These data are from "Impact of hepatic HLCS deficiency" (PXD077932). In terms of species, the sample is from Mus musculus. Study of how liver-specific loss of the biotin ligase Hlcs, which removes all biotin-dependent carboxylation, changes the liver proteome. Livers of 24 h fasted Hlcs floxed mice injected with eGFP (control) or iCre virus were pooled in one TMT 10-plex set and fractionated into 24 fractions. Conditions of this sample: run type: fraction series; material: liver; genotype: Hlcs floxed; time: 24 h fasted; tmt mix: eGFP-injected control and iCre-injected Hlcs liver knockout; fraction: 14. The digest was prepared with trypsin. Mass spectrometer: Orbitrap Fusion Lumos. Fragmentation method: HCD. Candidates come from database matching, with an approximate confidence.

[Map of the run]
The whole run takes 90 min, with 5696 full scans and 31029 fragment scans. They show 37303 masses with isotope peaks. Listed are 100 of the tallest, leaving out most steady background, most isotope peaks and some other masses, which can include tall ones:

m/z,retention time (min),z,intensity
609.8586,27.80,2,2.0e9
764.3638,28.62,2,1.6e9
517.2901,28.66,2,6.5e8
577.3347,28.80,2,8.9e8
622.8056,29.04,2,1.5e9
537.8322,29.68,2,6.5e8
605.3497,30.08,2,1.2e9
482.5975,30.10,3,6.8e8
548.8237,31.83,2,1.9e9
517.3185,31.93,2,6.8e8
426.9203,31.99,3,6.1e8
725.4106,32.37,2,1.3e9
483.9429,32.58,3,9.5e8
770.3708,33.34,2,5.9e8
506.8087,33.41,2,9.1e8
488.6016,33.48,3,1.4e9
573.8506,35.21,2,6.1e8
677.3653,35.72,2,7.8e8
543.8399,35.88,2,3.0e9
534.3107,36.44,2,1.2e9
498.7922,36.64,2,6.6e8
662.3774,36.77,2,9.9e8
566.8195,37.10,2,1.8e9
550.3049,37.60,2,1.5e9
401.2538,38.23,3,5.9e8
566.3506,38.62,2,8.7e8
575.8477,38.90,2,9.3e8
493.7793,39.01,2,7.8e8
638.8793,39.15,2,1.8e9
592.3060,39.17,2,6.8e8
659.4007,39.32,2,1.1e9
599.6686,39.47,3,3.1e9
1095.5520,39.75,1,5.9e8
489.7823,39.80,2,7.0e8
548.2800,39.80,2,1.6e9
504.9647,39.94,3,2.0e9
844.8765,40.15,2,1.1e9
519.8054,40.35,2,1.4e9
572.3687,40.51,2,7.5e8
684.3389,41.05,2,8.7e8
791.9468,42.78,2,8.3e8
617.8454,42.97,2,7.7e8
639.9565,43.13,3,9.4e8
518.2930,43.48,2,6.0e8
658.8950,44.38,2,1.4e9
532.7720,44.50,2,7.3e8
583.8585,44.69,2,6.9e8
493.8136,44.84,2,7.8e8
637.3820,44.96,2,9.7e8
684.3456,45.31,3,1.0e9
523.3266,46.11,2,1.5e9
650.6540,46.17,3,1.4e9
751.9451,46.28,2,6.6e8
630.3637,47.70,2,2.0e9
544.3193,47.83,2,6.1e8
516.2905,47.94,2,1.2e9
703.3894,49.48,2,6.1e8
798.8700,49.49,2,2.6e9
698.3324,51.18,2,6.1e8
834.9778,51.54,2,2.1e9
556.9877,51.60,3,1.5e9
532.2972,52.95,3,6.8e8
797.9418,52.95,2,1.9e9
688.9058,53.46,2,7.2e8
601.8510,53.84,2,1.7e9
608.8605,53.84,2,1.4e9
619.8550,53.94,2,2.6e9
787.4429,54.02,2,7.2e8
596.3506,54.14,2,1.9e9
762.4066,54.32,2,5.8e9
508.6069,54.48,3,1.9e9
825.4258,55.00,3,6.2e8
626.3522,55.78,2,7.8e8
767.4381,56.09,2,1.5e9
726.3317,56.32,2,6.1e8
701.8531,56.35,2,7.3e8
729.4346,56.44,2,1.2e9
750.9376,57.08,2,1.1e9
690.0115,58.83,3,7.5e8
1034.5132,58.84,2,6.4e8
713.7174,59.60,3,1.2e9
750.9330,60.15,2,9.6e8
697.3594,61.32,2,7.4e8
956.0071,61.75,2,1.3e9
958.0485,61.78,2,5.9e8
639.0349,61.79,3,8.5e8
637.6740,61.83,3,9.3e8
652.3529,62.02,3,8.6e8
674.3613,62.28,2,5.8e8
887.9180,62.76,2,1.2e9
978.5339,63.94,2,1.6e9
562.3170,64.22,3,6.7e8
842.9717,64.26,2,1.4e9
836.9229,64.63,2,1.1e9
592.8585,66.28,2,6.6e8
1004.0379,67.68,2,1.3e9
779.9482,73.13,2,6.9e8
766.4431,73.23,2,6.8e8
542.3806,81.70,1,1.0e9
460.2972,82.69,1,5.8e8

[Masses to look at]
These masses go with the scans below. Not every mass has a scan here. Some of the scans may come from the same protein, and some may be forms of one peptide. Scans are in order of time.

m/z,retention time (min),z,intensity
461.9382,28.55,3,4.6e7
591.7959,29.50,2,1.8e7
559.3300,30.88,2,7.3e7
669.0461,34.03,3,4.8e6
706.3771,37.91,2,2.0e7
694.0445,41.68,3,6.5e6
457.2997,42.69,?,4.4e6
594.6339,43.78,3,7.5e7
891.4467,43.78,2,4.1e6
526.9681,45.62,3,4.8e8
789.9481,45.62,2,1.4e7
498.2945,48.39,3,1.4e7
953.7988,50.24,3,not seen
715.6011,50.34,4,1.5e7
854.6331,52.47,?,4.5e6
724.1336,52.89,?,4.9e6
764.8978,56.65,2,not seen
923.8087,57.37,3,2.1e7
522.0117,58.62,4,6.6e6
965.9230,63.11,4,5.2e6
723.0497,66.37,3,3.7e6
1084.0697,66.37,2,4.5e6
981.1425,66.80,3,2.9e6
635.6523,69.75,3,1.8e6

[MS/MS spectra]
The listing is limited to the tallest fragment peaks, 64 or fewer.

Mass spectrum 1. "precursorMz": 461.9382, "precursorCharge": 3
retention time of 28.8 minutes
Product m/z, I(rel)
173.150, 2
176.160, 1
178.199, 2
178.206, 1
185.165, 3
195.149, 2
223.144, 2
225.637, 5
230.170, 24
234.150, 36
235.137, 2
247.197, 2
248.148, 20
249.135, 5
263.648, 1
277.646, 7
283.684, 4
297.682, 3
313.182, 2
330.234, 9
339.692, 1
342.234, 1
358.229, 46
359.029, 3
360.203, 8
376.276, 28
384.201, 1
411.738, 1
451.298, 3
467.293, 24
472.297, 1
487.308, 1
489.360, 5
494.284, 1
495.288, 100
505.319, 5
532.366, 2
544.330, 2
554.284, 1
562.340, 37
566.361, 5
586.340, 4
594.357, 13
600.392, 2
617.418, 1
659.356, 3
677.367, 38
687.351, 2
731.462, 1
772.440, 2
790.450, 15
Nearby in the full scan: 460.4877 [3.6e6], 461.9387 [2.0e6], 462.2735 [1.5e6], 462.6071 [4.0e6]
Likeliest peptide: (tmt)-QHVIDGEK(tmt)
Conf.: almost certain
Fragment annotation: 230.170: tag ion, 248.148: b2++, 297.682: b3++, 330.234: a1, 358.229: b1, 376.276: y1, 411.738: b5++, 467.293: a2, 487.308: y2-H2O, 495.288: b2, 505.319: y2, 544.330: y3-H2O, 562.340: y3, 566.361: a3, 594.357: b3, 659.356: y4-H2O, 677.367: y4, 772.440: y5-H2O, 790.450: y5

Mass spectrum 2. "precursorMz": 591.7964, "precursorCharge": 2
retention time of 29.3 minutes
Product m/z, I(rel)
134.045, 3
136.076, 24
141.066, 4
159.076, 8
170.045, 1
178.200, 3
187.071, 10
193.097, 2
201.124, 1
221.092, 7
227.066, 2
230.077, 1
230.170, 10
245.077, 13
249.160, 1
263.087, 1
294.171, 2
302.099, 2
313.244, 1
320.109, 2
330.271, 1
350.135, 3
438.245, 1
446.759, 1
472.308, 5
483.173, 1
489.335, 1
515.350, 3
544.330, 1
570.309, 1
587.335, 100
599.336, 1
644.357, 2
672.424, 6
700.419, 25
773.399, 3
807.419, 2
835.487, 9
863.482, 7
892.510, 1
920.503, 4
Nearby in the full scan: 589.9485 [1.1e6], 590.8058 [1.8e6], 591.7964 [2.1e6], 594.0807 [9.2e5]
Likeliest peptide: K(tmt)NDIYGED
Conf.: highly likely
Fragment annotation: 134.045: y1, 136.076: Y immonium, 159.076: internal GE-CO, 187.071: internal GE, 193.097: internal YG-CO, 221.092: internal YG, 230.077: internal ND, 230.170: tag ion, 245.077: y2-H2O, 263.087: y2, 302.099: y3-H2O, 320.109: y3, 330.271: a1, 350.135: internal YGE, 472.308: b2, 483.173: y4, 570.309: b3-NH3, 587.335: b3, 672.424: a4, 700.419: b4, 835.487: a5, 863.482: b5, 892.510: a6, 920.503: b6

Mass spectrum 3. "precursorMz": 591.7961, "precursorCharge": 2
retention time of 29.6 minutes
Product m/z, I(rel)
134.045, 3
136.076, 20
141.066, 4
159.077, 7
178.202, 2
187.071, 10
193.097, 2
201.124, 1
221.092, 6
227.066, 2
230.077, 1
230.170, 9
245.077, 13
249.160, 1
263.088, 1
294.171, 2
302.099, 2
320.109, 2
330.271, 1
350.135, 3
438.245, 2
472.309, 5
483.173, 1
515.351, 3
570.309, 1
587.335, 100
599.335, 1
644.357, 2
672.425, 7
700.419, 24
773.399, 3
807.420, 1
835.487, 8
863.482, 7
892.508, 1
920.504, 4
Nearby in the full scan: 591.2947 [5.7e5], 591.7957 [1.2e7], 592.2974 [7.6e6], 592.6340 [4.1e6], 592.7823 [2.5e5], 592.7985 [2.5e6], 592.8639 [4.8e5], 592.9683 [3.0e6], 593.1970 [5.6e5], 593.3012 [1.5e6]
Same precursor as scan 2 and at about the same time. The peaks in common include that scan's b3, b4, b5, b6, y1, y2, y3 and y4.
Likeliest peptide: K(tmt)NDIYGED
Conf.: highly likely
Fragment annotation: 134.045: y1, 136.076: Y immonium, 159.077: internal GE-CO, 187.071: internal GE, 193.097: internal YG-CO, 221.092: internal YG, 230.077: internal ND, 230.170: tag ion, 245.077: y2-H2O, 263.088: y2, 302.099: y3-H2O, 320.109: y3, 330.271: a1, 350.135: internal YGE, 472.309: b2, 483.173: y4, 570.309: b3-NH3, 587.335: b3, 672.425: a4, 700.419: b4, 835.487: a5, 863.482: b5, 892.508: a6, 920.504: b6

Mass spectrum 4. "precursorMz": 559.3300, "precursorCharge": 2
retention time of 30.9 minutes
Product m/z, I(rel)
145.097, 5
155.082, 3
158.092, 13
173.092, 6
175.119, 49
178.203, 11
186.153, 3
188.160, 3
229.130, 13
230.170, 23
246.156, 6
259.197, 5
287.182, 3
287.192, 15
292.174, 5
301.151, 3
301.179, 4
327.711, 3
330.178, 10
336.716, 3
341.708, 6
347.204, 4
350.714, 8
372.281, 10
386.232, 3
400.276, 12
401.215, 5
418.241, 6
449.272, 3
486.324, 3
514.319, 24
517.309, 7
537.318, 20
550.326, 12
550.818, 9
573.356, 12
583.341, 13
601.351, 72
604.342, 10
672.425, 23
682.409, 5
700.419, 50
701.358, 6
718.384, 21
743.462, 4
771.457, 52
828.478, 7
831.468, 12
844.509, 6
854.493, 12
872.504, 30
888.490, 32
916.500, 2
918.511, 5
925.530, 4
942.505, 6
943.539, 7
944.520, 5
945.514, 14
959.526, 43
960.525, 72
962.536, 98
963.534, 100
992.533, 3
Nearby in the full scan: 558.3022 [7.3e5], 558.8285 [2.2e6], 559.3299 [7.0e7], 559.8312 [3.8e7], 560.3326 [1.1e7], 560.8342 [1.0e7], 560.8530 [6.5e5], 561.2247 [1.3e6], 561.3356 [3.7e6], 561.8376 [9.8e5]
Likeliest peptide: (tmt)-GLNSVATAR
Conf.: almost certain
Fragment annotation: 145.097: internal AT-CO, 155.082: internal AT-H2O, 158.092: y1-NH3, 173.092: internal AT, 175.119: y1, 229.130: y2-NH3, 230.170: tag ion, 246.156: y2, 259.197: a1, 287.192: b1, 301.151: internal NSV, 330.178: y3-NH3, 347.204: y3, 372.281: a2, 400.276: b2, 401.215: y4-NH3, 418.241: y4, 486.324: a3, 514.319: b3, 517.309: y5, 550.326: precursor-H2O++, 550.818: precursor-NH3++, 573.356: a4, 583.341: b4-H2O, 601.351: b4, 604.342: y6, 672.425: a5, 682.409: b5-H2O, 700.419: b5, 701.358: y7-NH3, 718.384: y7, 743.462: a6, 771.457: b6, 831.468: y8, 844.509: a7, 854.493: b7-H2O, 872.504: b7, 925.530: b8-H2O, 943.539: b8

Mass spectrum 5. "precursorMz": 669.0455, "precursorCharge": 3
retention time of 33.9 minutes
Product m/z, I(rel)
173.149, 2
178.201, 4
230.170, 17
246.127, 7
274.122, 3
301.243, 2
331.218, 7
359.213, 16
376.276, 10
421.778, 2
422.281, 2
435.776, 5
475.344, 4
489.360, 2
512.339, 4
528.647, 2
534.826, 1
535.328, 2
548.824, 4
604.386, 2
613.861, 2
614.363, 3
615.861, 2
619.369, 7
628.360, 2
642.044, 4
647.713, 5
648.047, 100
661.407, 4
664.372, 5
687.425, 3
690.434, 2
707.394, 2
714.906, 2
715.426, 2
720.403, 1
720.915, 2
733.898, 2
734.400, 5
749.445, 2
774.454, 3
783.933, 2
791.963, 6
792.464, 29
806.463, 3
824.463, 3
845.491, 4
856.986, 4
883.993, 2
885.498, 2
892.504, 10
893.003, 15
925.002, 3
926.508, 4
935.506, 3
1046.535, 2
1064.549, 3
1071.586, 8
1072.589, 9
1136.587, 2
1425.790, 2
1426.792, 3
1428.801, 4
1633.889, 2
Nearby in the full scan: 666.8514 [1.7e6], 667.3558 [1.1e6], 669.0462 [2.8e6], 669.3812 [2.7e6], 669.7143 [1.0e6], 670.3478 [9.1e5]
Likeliest peptide: (tmt)-EPGK(tmt)PEASM(ox)EVK(tmt)
Conf.: highly likely
Fragment annotation: 230.170: tag ion, 331.218: a1, 359.213: b1, 376.276: y1, 435.776: b4++, 475.344: y2, 548.824: b6++, 604.386: y3, 647.713: precursor-CH4SO+++, 687.425: y4-CH4SO, 734.400: y4-NH3, 774.454: y5-CH4SO, 845.491: y6-CH4SO, 1071.586: y8-CH4SO, 1072.589: y8-CH4SO isotope

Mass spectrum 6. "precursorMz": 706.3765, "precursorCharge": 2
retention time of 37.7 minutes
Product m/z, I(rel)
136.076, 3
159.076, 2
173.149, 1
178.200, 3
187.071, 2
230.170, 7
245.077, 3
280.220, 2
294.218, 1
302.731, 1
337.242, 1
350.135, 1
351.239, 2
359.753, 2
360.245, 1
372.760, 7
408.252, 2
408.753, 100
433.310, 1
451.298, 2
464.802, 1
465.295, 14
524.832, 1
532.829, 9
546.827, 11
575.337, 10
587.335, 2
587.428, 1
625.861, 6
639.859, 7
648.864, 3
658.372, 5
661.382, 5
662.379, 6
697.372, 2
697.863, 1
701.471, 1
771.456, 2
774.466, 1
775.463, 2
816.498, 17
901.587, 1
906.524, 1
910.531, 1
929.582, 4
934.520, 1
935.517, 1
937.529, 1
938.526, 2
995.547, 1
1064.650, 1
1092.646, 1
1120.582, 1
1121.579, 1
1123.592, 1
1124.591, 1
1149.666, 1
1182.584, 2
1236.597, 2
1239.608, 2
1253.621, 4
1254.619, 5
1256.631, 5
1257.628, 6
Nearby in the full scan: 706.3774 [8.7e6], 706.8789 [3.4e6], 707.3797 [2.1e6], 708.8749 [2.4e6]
Compared with scan 2, the neutral mass is about 229.16 Da heavier. Moved by the same mass: scan 2's b2 to 701.471, b3 to 816.498, b4 to 929.582, b5 to 1092.646, b6 to 1149.666.
Likeliest peptide: (tmt)-K(tmt)NDIYGED
Conf.: almost certain
Fragment annotation: 136.076: Y immonium, 230.170: tag ion, 245.077: y2-H2O, 350.135: internal YGE, 465.295: b4++, 546.827: b5++, 575.337: b6++, 587.428: b1, 639.859: b7++, 697.372: precursor-H2O++, 697.863: precursor-NH3++, 701.471: b2, 816.498: b3, 901.587: a4, 929.582: b4, 1064.650: a5, 1092.646: b5, 1149.666: b6

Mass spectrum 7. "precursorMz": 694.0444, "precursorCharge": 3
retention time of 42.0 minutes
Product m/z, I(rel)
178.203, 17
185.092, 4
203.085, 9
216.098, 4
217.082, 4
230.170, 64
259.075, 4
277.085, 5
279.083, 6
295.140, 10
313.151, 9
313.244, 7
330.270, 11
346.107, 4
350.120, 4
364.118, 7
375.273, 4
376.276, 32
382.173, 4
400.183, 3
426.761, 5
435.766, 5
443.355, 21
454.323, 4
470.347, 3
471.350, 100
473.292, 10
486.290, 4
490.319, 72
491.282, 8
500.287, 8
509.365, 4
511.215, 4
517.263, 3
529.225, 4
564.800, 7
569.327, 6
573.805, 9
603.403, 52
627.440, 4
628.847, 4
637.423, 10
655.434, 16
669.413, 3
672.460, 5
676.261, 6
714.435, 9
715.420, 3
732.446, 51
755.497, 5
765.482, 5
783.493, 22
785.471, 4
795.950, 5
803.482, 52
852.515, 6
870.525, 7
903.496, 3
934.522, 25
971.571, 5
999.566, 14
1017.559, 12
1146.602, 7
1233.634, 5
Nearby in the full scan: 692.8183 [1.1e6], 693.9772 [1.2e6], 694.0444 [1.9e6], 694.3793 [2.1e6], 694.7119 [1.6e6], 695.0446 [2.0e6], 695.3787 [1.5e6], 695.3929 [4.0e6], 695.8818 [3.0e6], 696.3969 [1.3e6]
Likeliest peptide: K(tmt)LPSQSEM(ox)MAEINK(tmt)
Conf.: highly likely
Runners-up: (tmt)-KLPSQSEM(ox)MAEINK(tmt) - less likely
Fragment annotation (first sequence): 185.092: internal PS, 203.085: internal MA, 216.098: internal SQ, 217.082: internal SE, 230.170: tag ion, 259.075: internal EM(ox)-H2O, 277.085: internal EM(ox), 279.083: internal M(ox)M, 295.140: internal PSQ-H2O, 313.151: internal PSQ, 330.270: a1, 346.107: internal SEM(ox)-H2O, 350.120: internal M(ox)MA, 364.118: internal SEM(ox), 376.276: y1, 400.183: internal PSQS, 426.761: b6-H2O++, 435.766: b6++, 443.355: a2, 454.323: b2-NH3, 471.350: b2, 473.292: y2-NH3, 490.319: y2, 491.282: b7-H2O++, 500.287: b7++, 529.225: internal PSQSE, 564.800: b8-H2O++, 573.805: b8++, 603.403: y3, 627.440: a4, 637.423: b4-H2O, 655.434: b4, 676.261: internal PSQSEM(ox), 714.435: y4-H2O, 715.420: y4-NH3, 732.446: y4, 755.497: a5, 765.482: b5-H2O, 783.493: b5, 785.471: y5-H2O, 803.482: y5, 852.515: b6-H2O, 870.525: b6, 934.522: y6, 971.571: a7, 999.566: b7, 1017.559: y7-CH4SO, 1146.602: b8, 1233.634: y9-CH4SO

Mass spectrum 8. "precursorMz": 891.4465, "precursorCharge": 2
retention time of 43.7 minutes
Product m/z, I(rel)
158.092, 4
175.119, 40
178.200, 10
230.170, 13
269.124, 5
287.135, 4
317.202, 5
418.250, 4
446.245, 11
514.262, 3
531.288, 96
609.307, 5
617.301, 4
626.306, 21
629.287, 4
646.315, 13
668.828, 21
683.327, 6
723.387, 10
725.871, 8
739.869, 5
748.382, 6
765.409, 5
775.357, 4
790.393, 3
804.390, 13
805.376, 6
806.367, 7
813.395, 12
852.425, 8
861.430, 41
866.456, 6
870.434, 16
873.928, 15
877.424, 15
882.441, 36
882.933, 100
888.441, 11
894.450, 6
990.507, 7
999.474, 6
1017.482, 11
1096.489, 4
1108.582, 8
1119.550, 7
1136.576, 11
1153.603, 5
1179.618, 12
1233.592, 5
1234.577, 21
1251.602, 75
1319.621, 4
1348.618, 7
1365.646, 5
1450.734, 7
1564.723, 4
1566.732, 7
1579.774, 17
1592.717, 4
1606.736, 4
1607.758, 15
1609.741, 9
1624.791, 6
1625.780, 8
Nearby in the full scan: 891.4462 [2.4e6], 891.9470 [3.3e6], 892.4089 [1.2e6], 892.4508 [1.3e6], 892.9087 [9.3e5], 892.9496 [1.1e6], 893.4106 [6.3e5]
Likeliest peptide: (tmt)-SEYRELEDGGLER
Conf.: almost certain
Fragment annotation: 158.092: y1-NH3, 175.119: y1, 230.170: tag ion, 287.135: y2-NH3, 317.202: b1, 418.250: a2, 446.245: b2, 514.262: y5-NH3, 531.288: y5, 609.307: b3, 617.301: b8-H2O++, 626.306: b8++, 629.287: y6-NH3, 646.315: y6, 668.828: y11++, 683.327: b10++, 739.869: b11++, 748.382: b4-NH3, 765.409: b4, 775.357: y7, 804.390: b12++, 866.456: a5, 870.434: y8-H2O, 877.424: b5-NH3, 882.441: precursor-H2O++, 882.933: precursor-NH3++, 888.441: y8, 894.450: b5, 990.507: b6-NH3, 999.474: y9-H2O, 1017.482: y9, 1108.582: a7, 1119.550: b7-NH3, 1136.576: b7, 1233.592: b8-H2O, 1234.577: b8-NH3, 1251.602: b8, 1319.621: y11-NH3, 1348.618: b10-NH3, 1365.646: b10

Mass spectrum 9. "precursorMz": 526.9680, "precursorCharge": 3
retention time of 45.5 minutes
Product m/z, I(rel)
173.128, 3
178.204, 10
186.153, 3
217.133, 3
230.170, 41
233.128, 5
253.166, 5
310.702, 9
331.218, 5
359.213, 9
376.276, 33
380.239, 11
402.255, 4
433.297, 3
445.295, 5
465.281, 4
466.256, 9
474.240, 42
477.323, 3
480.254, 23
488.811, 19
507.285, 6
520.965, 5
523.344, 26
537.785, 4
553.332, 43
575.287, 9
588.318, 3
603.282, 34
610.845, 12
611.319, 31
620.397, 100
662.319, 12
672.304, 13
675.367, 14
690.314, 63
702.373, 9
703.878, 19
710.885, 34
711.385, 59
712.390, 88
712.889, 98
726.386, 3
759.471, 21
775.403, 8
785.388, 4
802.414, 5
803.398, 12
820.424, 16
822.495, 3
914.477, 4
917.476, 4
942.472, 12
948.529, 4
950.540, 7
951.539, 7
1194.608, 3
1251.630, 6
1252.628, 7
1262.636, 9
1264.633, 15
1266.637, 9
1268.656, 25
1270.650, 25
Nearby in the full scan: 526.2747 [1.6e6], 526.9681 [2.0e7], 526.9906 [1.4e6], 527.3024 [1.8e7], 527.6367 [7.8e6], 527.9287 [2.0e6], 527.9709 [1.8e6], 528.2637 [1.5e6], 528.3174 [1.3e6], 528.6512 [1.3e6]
Likeliest peptide: (tmt)-EDESIRPFK(tmt)
Conf.: almost certain
Fragment annotation: 230.170: tag ion, 310.702: y3++, 331.218: a1, 359.213: b1, 376.276: y1, 380.239: y4-NH3++, 445.295: y5++, 474.240: b2, 480.254: b6++, 488.811: y6++, 520.965: precursor-H2O+++, 523.344: y2, 553.332: y7++, 575.287: a3, 603.282: b3, 610.845: y8++, 620.397: y3, 662.319: a4, 672.304: b4-H2O, 690.314: b4, 759.471: y4-NH3, 775.403: a5, 785.388: b5-H2O, 803.398: b5, 942.472: b6-NH3

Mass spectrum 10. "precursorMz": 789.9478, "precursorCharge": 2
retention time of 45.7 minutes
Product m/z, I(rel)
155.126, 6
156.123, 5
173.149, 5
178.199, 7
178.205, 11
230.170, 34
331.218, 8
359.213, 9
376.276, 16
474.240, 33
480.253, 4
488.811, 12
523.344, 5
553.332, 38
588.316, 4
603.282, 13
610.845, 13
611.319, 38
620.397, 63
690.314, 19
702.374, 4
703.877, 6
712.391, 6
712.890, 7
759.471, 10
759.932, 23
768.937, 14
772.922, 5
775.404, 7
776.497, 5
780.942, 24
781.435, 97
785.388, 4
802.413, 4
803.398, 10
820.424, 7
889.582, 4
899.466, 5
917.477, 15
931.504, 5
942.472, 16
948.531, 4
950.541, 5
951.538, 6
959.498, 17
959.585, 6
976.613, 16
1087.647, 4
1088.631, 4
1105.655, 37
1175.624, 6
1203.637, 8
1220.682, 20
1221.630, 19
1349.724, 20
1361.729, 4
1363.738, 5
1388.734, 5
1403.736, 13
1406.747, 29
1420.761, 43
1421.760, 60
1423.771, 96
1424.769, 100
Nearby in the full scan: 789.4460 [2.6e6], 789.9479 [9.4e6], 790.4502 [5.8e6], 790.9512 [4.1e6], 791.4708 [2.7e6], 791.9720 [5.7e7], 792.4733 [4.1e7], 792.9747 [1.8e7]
The same neutral mass as scan 9, at another charge and at about the same time. Shared peaks include that scan's b5, b6++, y1, y2, y3, y6++, y7++ and y8++.
Likeliest peptide: (tmt)-EDESIRPFK(tmt)
Conf.: almost certain
Fragment annotation: 230.170: tag ion, 331.218: a1, 359.213: b1, 376.276: y1, 474.240: b2, 480.253: b6++, 488.811: y6++, 523.344: y2, 553.332: y7++, 603.282: b3, 610.845: y8++, 620.397: y3, 690.314: b4, 759.471: y4-NH3, 775.404: a5, 776.497: y4, 780.942: precursor-H2O++, 781.435: precursor-NH3++, 785.388: b5-H2O, 803.398: b5, 889.582: y5, 931.504: a6, 942.472: b6-NH3, 959.498: b6, 959.585: y6-NH3, 976.613: y6, 1087.647: y7-H2O, 1088.631: y7-NH3, 1105.655: y7, 1220.682: y8

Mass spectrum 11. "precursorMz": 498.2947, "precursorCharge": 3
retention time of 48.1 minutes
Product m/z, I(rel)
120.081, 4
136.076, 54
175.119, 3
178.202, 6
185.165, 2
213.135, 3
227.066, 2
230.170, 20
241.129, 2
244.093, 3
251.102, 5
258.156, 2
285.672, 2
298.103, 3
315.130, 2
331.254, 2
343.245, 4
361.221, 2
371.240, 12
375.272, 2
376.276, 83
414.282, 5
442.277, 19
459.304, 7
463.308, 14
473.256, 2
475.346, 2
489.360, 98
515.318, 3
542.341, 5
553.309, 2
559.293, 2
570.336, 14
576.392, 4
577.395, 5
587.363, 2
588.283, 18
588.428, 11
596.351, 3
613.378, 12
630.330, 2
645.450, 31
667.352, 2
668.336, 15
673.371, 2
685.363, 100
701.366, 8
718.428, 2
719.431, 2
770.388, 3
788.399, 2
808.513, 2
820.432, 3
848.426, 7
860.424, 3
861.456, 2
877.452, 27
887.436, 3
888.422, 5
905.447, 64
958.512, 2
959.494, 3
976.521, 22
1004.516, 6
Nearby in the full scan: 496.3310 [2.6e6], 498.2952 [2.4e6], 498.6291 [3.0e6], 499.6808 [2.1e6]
Likeliest peptide: no peptide assigned

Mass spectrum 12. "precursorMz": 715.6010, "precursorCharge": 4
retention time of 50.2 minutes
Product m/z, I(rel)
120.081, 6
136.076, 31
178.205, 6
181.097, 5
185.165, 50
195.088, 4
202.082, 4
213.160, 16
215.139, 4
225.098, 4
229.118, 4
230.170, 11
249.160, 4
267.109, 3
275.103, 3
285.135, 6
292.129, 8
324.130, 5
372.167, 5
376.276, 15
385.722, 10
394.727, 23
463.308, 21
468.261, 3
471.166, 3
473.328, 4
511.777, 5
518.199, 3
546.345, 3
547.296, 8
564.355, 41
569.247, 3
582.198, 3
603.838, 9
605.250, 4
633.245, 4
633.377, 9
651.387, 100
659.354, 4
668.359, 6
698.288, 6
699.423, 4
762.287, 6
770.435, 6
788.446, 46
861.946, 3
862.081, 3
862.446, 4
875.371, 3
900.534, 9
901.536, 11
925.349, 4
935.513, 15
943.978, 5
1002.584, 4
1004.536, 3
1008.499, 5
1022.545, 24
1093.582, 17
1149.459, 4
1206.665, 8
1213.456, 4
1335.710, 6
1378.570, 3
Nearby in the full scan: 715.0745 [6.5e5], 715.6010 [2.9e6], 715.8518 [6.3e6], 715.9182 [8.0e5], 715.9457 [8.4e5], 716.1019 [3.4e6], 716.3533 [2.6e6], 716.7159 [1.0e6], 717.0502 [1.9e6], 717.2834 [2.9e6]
Likeliest peptide: VLYQM(ox)GHEYSSNVELASFHSTSK(tmt)
Conf.: highly likely
Fragment annotation: 120.081: F immonium, 136.076: Y immonium, 185.165: a2, 195.088: internal GH, 202.082: internal SN, 213.160: b2, 225.098: internal HS, 229.118: internal VE, 230.170: tag ion, 267.109: internal HE, 285.135: internal FH, 292.129: internal YQ, 324.130: internal GHE, 372.167: internal SFH, 376.276: y1, 385.722: y5-H2O++, 394.727: y5++, 463.308: y2, 468.261: y6++, 471.166: internal M(ox)GHE, 511.777: y7++, 546.345: y3-H2O, 547.296: y8++, 564.355: y3, 603.838: y9++, 633.377: y4-H2O, 651.387: y4, 659.354: y10-H2O++, 668.359: y10++, 770.435: y5-H2O, 788.446: y5, 861.946: y14++, 862.446: y14++ isotope, 935.513: y6, 1004.536: y7-H2O, 1022.545: y7, 1093.582: y8, 1206.665: y9, 1335.710: y10

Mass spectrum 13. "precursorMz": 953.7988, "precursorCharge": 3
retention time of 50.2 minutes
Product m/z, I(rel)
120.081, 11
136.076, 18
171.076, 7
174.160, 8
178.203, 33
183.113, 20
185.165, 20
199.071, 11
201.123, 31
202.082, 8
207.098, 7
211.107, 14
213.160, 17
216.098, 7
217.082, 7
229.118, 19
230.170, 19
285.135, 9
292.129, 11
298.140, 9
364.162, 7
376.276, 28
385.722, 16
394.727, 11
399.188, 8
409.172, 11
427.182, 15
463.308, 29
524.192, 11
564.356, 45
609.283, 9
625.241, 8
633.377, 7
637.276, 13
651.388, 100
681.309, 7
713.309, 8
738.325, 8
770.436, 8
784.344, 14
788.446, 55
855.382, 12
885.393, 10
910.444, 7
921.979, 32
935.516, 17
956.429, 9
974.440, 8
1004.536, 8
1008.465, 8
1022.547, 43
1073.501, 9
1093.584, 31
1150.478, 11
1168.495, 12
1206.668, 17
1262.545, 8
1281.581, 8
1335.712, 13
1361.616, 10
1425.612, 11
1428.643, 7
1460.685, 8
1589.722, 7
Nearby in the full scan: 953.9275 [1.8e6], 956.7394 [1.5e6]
The same neutral mass as scan 12, at another charge and at about the same time. The peaks in common include scan 12's y4, y5, y5++, y6, y7, y8, y9 and y10.
Likeliest peptide: VLYQM(ox)GHEYSSNVELASFHSTSK(tmt)
Conf.: highly likely
Fragment annotation: 120.081: F immonium, 136.076: Y immonium, 185.165: a2, 201.123: internal VE-CO, 202.082: internal SN, 211.107: internal VE-H2O, 213.160: b2, 229.118: internal VE, 230.170: tag ion, 285.135: internal FH, 292.129: internal YQ, 376.276: y1, 385.722: y5-H2O++, 394.727: y5++, 463.308: y2, 564.356: y3, 633.377: y4-H2O, 651.388: y4, 713.309: b12++, 770.436: y5-H2O, 788.446: y5, 910.444: b8-CH4SO, 935.516: y6, 956.429: b8-H2O, 974.440: b8, 1004.536: y7-H2O, 1022.547: y7, 1073.501: b9-CH4SO, 1093.584: y8, 1206.668: y9, 1335.712: y10, 1361.616: b12-CH4SO, 1425.612: b12, 1460.685: b13-CH4SO, 1589.722: b14-CH4SO

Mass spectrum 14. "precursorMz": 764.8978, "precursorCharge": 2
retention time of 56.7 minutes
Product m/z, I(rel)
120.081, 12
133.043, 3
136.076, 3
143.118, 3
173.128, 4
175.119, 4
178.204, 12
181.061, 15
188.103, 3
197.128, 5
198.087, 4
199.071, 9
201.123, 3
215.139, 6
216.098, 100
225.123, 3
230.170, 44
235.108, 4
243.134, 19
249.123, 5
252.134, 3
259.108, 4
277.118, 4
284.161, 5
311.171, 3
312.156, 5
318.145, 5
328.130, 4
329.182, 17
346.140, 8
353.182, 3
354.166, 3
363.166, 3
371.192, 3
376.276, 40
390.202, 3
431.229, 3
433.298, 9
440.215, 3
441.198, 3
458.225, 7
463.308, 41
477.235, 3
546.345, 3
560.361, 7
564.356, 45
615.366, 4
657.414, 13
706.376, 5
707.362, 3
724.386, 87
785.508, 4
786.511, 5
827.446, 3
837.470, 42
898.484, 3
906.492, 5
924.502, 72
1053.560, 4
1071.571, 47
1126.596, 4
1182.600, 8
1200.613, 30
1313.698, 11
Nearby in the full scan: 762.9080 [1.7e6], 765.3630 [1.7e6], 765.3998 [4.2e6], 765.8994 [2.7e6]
Likeliest peptide: SQIEFSLC(cam)TSK(tmt)
Conf.: almost certain
Fragment annotation: 120.081: F immonium, 133.043: C(cam) immonium, 173.128: internal SL-CO, 188.103: a2, 198.087: b2-H2O, 199.071: b2-NH3, 201.123: internal SL, 215.139: internal IE-CO, 216.098: b2, 225.123: internal IE-H2O, 230.170: tag ion, 235.108: internal FS, 243.134: internal IE, 249.123: internal EF-CO, 259.108: internal EF-H2O, 277.118: internal EF, 311.171: b3-H2O, 312.156: b3-NH3, 329.182: b3, 353.182: internal QIE-H2O, 371.192: internal QIE, 376.276: y1, 390.202: internal IEF, 440.215: b4-H2O, 441.198: b4-NH3, 458.225: b4, 463.308: y2, 477.235: internal IEFS, 546.345: y3-H2O, 564.356: y3, 706.376: y4-H2O, 707.362: y4-NH3, 724.386: y4, 837.470: y5, 906.492: y6-H2O, 924.502: y6, 1053.560: y7-H2O, 1071.571: y7, 1182.600: y8-H2O, 1200.613: y8, 1313.698: y9

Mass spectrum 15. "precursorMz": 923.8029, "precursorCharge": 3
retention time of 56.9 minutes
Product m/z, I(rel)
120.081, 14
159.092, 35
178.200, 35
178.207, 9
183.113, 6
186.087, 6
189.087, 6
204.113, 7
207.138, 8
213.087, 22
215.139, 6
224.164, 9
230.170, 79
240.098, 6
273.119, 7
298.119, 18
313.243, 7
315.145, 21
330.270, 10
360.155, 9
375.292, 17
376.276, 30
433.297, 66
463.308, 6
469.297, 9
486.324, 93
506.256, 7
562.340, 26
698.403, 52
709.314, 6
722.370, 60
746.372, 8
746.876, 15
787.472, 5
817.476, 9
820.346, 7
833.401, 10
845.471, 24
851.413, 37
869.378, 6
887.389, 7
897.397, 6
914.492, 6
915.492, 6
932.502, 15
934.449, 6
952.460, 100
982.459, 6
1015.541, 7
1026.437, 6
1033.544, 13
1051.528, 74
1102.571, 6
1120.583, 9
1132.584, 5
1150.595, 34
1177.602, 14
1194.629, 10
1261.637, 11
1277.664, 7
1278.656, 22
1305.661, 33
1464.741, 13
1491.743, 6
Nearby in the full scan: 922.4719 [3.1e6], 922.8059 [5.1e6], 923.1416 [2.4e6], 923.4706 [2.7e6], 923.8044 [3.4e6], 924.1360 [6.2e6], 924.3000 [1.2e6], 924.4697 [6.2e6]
Likeliest peptide: K(tmt)QPDFSTSGQWQVVTEC(cam)EGK(tmt)
Conf.: almost certain
Fragment annotation: 120.081: F immonium, 159.092: W immonium, 186.087: internal GQ, 189.087: internal ST, 213.087: internal PD, 230.170: tag ion, 273.119: internal SGQ, 315.145: internal QW, 330.270: a1, 360.155: internal PDF, 376.276: y1, 433.297: y2, 469.297: b2-NH3, 486.324: b2, 562.340: y3, 698.403: b4, 722.370: y4, 746.372: b11++, 746.876: b11++ isotope, 817.476: a5, 833.401: y5-H2O, 845.471: b5, 851.413: y5, 914.492: b6-H2O, 915.492: b6-H2O isotope, 932.502: b6, 934.449: y6-H2O, 952.460: y6, 1015.541: b7-H2O, 1033.544: b7, 1051.528: y7, 1102.571: b8-H2O, 1120.583: b8, 1132.584: y8-H2O, 1150.595: y8, 1177.602: b9, 1261.637: y9-NH3, 1277.664: a10, 1278.656: y9, 1305.661: b10, 1464.741: y10, 1491.743: b11

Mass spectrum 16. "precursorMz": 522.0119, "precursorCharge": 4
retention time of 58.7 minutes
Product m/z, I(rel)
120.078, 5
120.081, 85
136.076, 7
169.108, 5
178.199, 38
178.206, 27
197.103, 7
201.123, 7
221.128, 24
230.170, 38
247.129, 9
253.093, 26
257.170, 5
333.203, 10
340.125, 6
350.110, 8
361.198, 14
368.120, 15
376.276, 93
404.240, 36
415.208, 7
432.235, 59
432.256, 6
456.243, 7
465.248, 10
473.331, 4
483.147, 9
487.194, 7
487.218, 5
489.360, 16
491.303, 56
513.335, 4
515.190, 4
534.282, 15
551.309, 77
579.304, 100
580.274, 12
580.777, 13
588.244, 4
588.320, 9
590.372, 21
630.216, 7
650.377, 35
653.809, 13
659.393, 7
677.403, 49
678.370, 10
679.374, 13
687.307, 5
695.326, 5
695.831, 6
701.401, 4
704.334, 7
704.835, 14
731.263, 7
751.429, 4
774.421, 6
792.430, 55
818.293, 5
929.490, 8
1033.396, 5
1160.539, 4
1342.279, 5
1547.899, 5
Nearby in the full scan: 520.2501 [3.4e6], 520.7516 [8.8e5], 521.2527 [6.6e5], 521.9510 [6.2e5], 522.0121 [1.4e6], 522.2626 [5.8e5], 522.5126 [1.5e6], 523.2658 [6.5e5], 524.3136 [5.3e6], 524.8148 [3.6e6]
Likeliest peptide: RGFAFVTFDDHDSVDK(tmt)
Conf.: almost certain
Fragment annotation: 120.081: F immonium, 197.103: b2-NH3, 201.123: internal VT, 230.170: tag ion, 253.093: internal DH, 333.203: a3, 340.125: internal HDS, 361.198: b3, 368.120: internal DDH, 376.276: y1, 404.240: a4, 415.208: b4-NH3, 432.235: b4, 456.243: y6-H2O++, 465.248: y6++, 483.147: internal DDHD, 491.303: y2, 515.190: internal FDDH, 551.309: a5, 579.304: b5, 580.274: y8++, 580.777: y8++ isotope, 590.372: y3, 650.377: a6, 653.809: y9++, 659.393: y4-H2O, 677.403: y4, 678.370: b6, 695.326: y10-H2O++, 695.831: y10-H2O++ isotope, 704.334: y10++, 774.421: y5-H2O, 792.430: y5, 929.490: y6

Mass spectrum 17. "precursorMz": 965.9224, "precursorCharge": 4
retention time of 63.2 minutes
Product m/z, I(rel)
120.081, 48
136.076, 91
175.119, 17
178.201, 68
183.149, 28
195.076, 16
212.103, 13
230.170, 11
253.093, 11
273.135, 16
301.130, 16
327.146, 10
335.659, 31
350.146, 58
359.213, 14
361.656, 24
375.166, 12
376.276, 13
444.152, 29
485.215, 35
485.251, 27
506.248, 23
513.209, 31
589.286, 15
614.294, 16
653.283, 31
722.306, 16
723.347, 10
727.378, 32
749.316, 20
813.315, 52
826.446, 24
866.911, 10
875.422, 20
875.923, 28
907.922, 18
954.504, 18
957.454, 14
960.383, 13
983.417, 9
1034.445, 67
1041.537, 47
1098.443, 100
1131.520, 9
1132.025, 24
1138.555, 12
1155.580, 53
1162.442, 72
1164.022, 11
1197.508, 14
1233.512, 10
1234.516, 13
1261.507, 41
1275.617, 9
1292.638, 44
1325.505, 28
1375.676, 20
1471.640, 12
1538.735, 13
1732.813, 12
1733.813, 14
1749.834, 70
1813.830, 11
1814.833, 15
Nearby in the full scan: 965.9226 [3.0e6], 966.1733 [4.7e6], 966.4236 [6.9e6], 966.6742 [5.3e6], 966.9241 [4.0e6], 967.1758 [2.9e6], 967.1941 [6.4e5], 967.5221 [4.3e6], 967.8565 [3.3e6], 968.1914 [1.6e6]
Likeliest peptide: (tmt)-EM(diox)MC(cam)FSDYPIPDHYPNYM(ox)HNSQVLEYFR
Conf.: about even
Runners-up: (tmt)-EMM(diox)C(cam)FSDYPIPDHYPNYM(ox)HNSQVLEYFR - about even
Fragment annotation (first sequence): 120.081: F immonium, 136.076: Y immonium, 175.119: y1, 230.170: tag ion, 350.146: internal PDH, 359.213: b1, 375.166: internal YPN, 485.251: y3, 513.209: internal PDHY, 614.294: y4, 653.283: b3, 723.347: internal PIPDHY, 727.378: y5, 813.315: b4, 826.446: y6, 954.504: y7, 960.383: b5, 1041.537: y8, 1138.555: y9-NH3, 1155.580: y9, 1162.442: b7, 1275.617: y10-NH3, 1292.638: y10, 1325.505: b8, 1375.676: y11-CH4SO, 1538.735: y12-CH4SO, 1749.834: y14-CH4SO, 1813.830: y14, 1814.833: y14 isotope

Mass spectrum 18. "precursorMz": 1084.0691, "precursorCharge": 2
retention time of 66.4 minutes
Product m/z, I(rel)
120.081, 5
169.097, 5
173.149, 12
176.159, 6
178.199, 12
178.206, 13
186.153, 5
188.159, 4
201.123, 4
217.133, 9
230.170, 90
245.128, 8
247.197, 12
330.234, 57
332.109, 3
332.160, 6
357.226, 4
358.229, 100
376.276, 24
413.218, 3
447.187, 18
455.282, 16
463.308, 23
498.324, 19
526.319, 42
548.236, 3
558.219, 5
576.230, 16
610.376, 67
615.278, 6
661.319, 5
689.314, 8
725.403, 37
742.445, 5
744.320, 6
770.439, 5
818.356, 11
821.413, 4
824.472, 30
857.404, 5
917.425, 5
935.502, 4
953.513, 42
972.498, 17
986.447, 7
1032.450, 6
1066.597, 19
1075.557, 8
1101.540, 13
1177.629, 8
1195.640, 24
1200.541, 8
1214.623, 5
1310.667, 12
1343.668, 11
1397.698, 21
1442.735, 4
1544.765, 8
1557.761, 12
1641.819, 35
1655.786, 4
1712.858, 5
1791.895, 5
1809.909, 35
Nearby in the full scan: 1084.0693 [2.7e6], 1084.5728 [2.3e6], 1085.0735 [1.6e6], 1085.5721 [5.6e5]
Likeliest peptide: (tmt)-QPAPFSDEIEVDFSK(tmt)
Conf.: almost certain
Fragment annotation: 120.081: F immonium, 169.097: internal PA, 217.133: internal PF-CO, 230.170: tag ion, 245.128: internal PF, 330.234: a1, 332.109: internal SDE, 332.160: internal PFS, 358.229: b1, 376.276: y1, 413.218: internal PAPF, 447.187: internal PFSD, 455.282: b2, 463.308: y2, 498.324: a3, 526.319: b3, 576.230: internal PFSDE, 610.376: y3, 615.278: internal PAPFSD, 689.314: internal PFSDEI, 725.403: y4, 742.445: a5, 770.439: b5, 821.413: y12++, 824.472: y5, 935.502: y6-H2O, 953.513: y6, 972.498: b7, 1066.597: y7, 1075.557: precursor-NH3++, 1101.540: b8, 1177.629: y8-H2O, 1195.640: y8, 1214.623: b9, 1310.667: y9, 1343.668: b10, 1397.698: y10, 1442.735: b11, 1544.765: y11, 1557.761: b12, 1641.819: y12, 1712.858: y13, 1809.909: y14

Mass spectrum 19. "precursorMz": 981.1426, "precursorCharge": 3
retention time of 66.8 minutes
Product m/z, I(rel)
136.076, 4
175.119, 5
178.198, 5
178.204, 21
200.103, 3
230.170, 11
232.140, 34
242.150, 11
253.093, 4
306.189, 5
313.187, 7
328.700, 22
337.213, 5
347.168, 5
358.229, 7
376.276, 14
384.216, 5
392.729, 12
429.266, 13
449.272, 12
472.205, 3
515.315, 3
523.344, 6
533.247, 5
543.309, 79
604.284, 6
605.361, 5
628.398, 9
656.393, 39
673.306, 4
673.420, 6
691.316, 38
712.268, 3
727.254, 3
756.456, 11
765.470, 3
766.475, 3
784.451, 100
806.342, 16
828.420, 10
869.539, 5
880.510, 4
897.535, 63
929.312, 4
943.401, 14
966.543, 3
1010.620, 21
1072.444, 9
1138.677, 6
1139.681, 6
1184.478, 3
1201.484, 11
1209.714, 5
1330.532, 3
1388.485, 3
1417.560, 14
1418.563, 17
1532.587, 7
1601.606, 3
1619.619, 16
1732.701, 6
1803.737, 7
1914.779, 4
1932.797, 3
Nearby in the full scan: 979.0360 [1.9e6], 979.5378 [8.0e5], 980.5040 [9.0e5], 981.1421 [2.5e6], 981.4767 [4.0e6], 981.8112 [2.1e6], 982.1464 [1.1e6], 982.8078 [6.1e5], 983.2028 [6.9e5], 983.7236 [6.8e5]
Likeliest peptide: (tmt)-GAANLQLIQALSDSEEEHDSAWDGR
Conf.: almost certain
Fragment annotation: 175.119: y1, 200.103: internal QA, 230.170: tag ion, 232.140: y2, 242.150: internal LQ, 253.093: internal HD, 313.187: internal IQA, 347.168: y3, 358.229: b2, 429.266: b3, 472.205: y8++, 515.315: a4, 533.247: y4, 543.309: b4, 604.284: y5, 628.398: a5, 656.393: b5, 673.306: y6-H2O, 691.316: y6, 756.456: a6, 784.451: b6, 806.342: y7, 869.539: a7, 880.510: b7-NH3, 897.535: b7, 943.401: y8, 1010.620: b8, 1072.444: y9, 1138.677: b9, 1139.681: b9 isotope, 1201.484: y10, 1209.714: b10, 1330.532: y11, 1417.560: y12, 1418.563: y12 isotope, 1532.587: y13, 1601.606: y14-H2O, 1619.619: y14, 1732.701: y15, 1803.737: y16, 1914.779: y17-NH3

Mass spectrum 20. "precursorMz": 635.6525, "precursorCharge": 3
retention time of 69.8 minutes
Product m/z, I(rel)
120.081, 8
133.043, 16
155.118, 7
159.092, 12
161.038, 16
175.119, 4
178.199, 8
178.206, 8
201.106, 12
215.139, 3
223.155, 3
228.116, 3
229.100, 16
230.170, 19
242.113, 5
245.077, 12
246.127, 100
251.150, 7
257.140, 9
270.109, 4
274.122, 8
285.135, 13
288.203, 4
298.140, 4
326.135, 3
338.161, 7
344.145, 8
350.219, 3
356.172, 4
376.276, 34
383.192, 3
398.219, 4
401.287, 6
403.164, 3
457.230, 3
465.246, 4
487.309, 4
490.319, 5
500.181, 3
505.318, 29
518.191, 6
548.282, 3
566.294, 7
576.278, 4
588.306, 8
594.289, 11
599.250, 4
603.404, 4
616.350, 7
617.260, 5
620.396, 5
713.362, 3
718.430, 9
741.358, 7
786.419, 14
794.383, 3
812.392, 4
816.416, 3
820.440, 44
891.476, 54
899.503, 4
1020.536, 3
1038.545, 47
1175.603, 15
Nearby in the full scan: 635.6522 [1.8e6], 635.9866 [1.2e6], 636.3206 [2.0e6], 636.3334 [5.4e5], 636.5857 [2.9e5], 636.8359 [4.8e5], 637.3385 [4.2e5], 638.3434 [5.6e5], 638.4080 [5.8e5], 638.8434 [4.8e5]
Likeliest peptide: C(cam)IEDVIHFAWEEK(tmt)
Conf.: almost certain
Fragment annotation: 120.081: F immonium, 133.043: a1, 159.092: W immonium, 223.155: internal IH-CO, 230.170: tag ion, 245.077: internal ED, 246.127: a2, 251.150: internal IH, 257.140: internal HF-CO, 274.122: b2, 285.135: internal HF, 326.135: internal EDV-H2O, 344.145: internal EDV, 350.219: internal VIH, 356.172: internal HFA, 376.276: y1, 398.219: internal IHF, 403.164: b3, 457.230: internal IEDV, 465.246: internal DVIH, 487.309: y2-H2O, 500.181: b4-H2O, 505.318: y2, 518.191: b4, 588.306: y7++, 599.250: b5-H2O, 616.350: y3-H2O, 617.260: b5, 816.416: y11++, 820.440: y4, 891.476: y5, 1020.536: y6-H2O, 1038.545: y6, 1175.603: y7

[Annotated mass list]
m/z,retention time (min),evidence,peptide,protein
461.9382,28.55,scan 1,(tmt)-QHVIDGEK(tmt),Pa2g4
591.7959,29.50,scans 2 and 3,K(tmt)NDIYGED,Gdi2
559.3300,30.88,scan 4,(tmt)-GLNSVATAR,Ephx1
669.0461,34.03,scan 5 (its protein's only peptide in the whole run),(tmt)-EPGK(tmt)PEASM(ox)EVK(tmt),Itih2 (rests on one peptide)
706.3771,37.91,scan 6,(tmt)-K(tmt)NDIYGED,Gdi2
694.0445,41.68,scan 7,K(tmt)LPSQSEM(ox)MAEINK(tmt) (site uncertain),Fmo5
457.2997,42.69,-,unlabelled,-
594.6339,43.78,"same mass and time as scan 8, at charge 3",(tmt)-SEYRELEDGGLER,Ephx1
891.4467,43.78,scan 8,(tmt)-SEYRELEDGGLER,Ephx1
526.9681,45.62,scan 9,(tmt)-EDESIRPFK(tmt),Ephx1
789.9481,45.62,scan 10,(tmt)-EDESIRPFK(tmt),Ephx1
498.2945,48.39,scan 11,unlabelled,-
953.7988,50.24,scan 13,VLYQM(ox)GHEYSSNVELASFHSTSK(tmt),Gpt2
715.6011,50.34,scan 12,VLYQM(ox)GHEYSSNVELASFHSTSK(tmt),Gpt2
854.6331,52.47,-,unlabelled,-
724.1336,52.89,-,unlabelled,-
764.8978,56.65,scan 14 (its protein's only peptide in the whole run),SQIEFSLC(cam)TSK(tmt),Erap1 (rests on one peptide)
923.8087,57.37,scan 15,K(tmt)QPDFSTSGQWQVVTEC(cam)EGK(tmt),Fmo5
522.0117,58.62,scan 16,RGFAFVTFDDHDSVDK(tmt),Hnrnpa1
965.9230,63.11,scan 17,(tmt)-EM(diox)MC(cam)FSDYPIPDHYPNYM(ox)HNSQVLEYFR (site uncertain),Fmo5
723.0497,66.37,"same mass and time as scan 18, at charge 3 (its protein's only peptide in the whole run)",(tmt)-QPAPFSDEIEVDFSK(tmt),Pcyt1a (rests on one peptide)
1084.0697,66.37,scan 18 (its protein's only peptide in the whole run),(tmt)-QPAPFSDEIEVDFSK(tmt),Pcyt1a (rests on one peptide)
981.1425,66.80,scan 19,(tmt)-GAANLQLIQALSDSEEEHDSAWDGR,Dcaf11
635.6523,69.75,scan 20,C(cam)IEDVIHFAWEEK(tmt),Gpt2

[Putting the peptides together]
- Scans 4, 8, 9 and 10: 3 peptides of Epoxide hydrolase 1 (Ephx1, Q9D379). These scans cover residues 44-52, 198-206 and 335-347 of its 455 residues.
- Scans 7, 15 and 17: 3 peptides of Flavin-containing monooxygenase 5 (Fmo5, P97872). These scans cover residues 66-93, 116-135 and 398-411 of its 533 residues.
- Scans 12, 13 and 20: 2 peptides of Alanine aminotransferase 2 (Gpt2, Q8BGT5). These scans cover residues 280-292 and 318-340 of its 522 residues.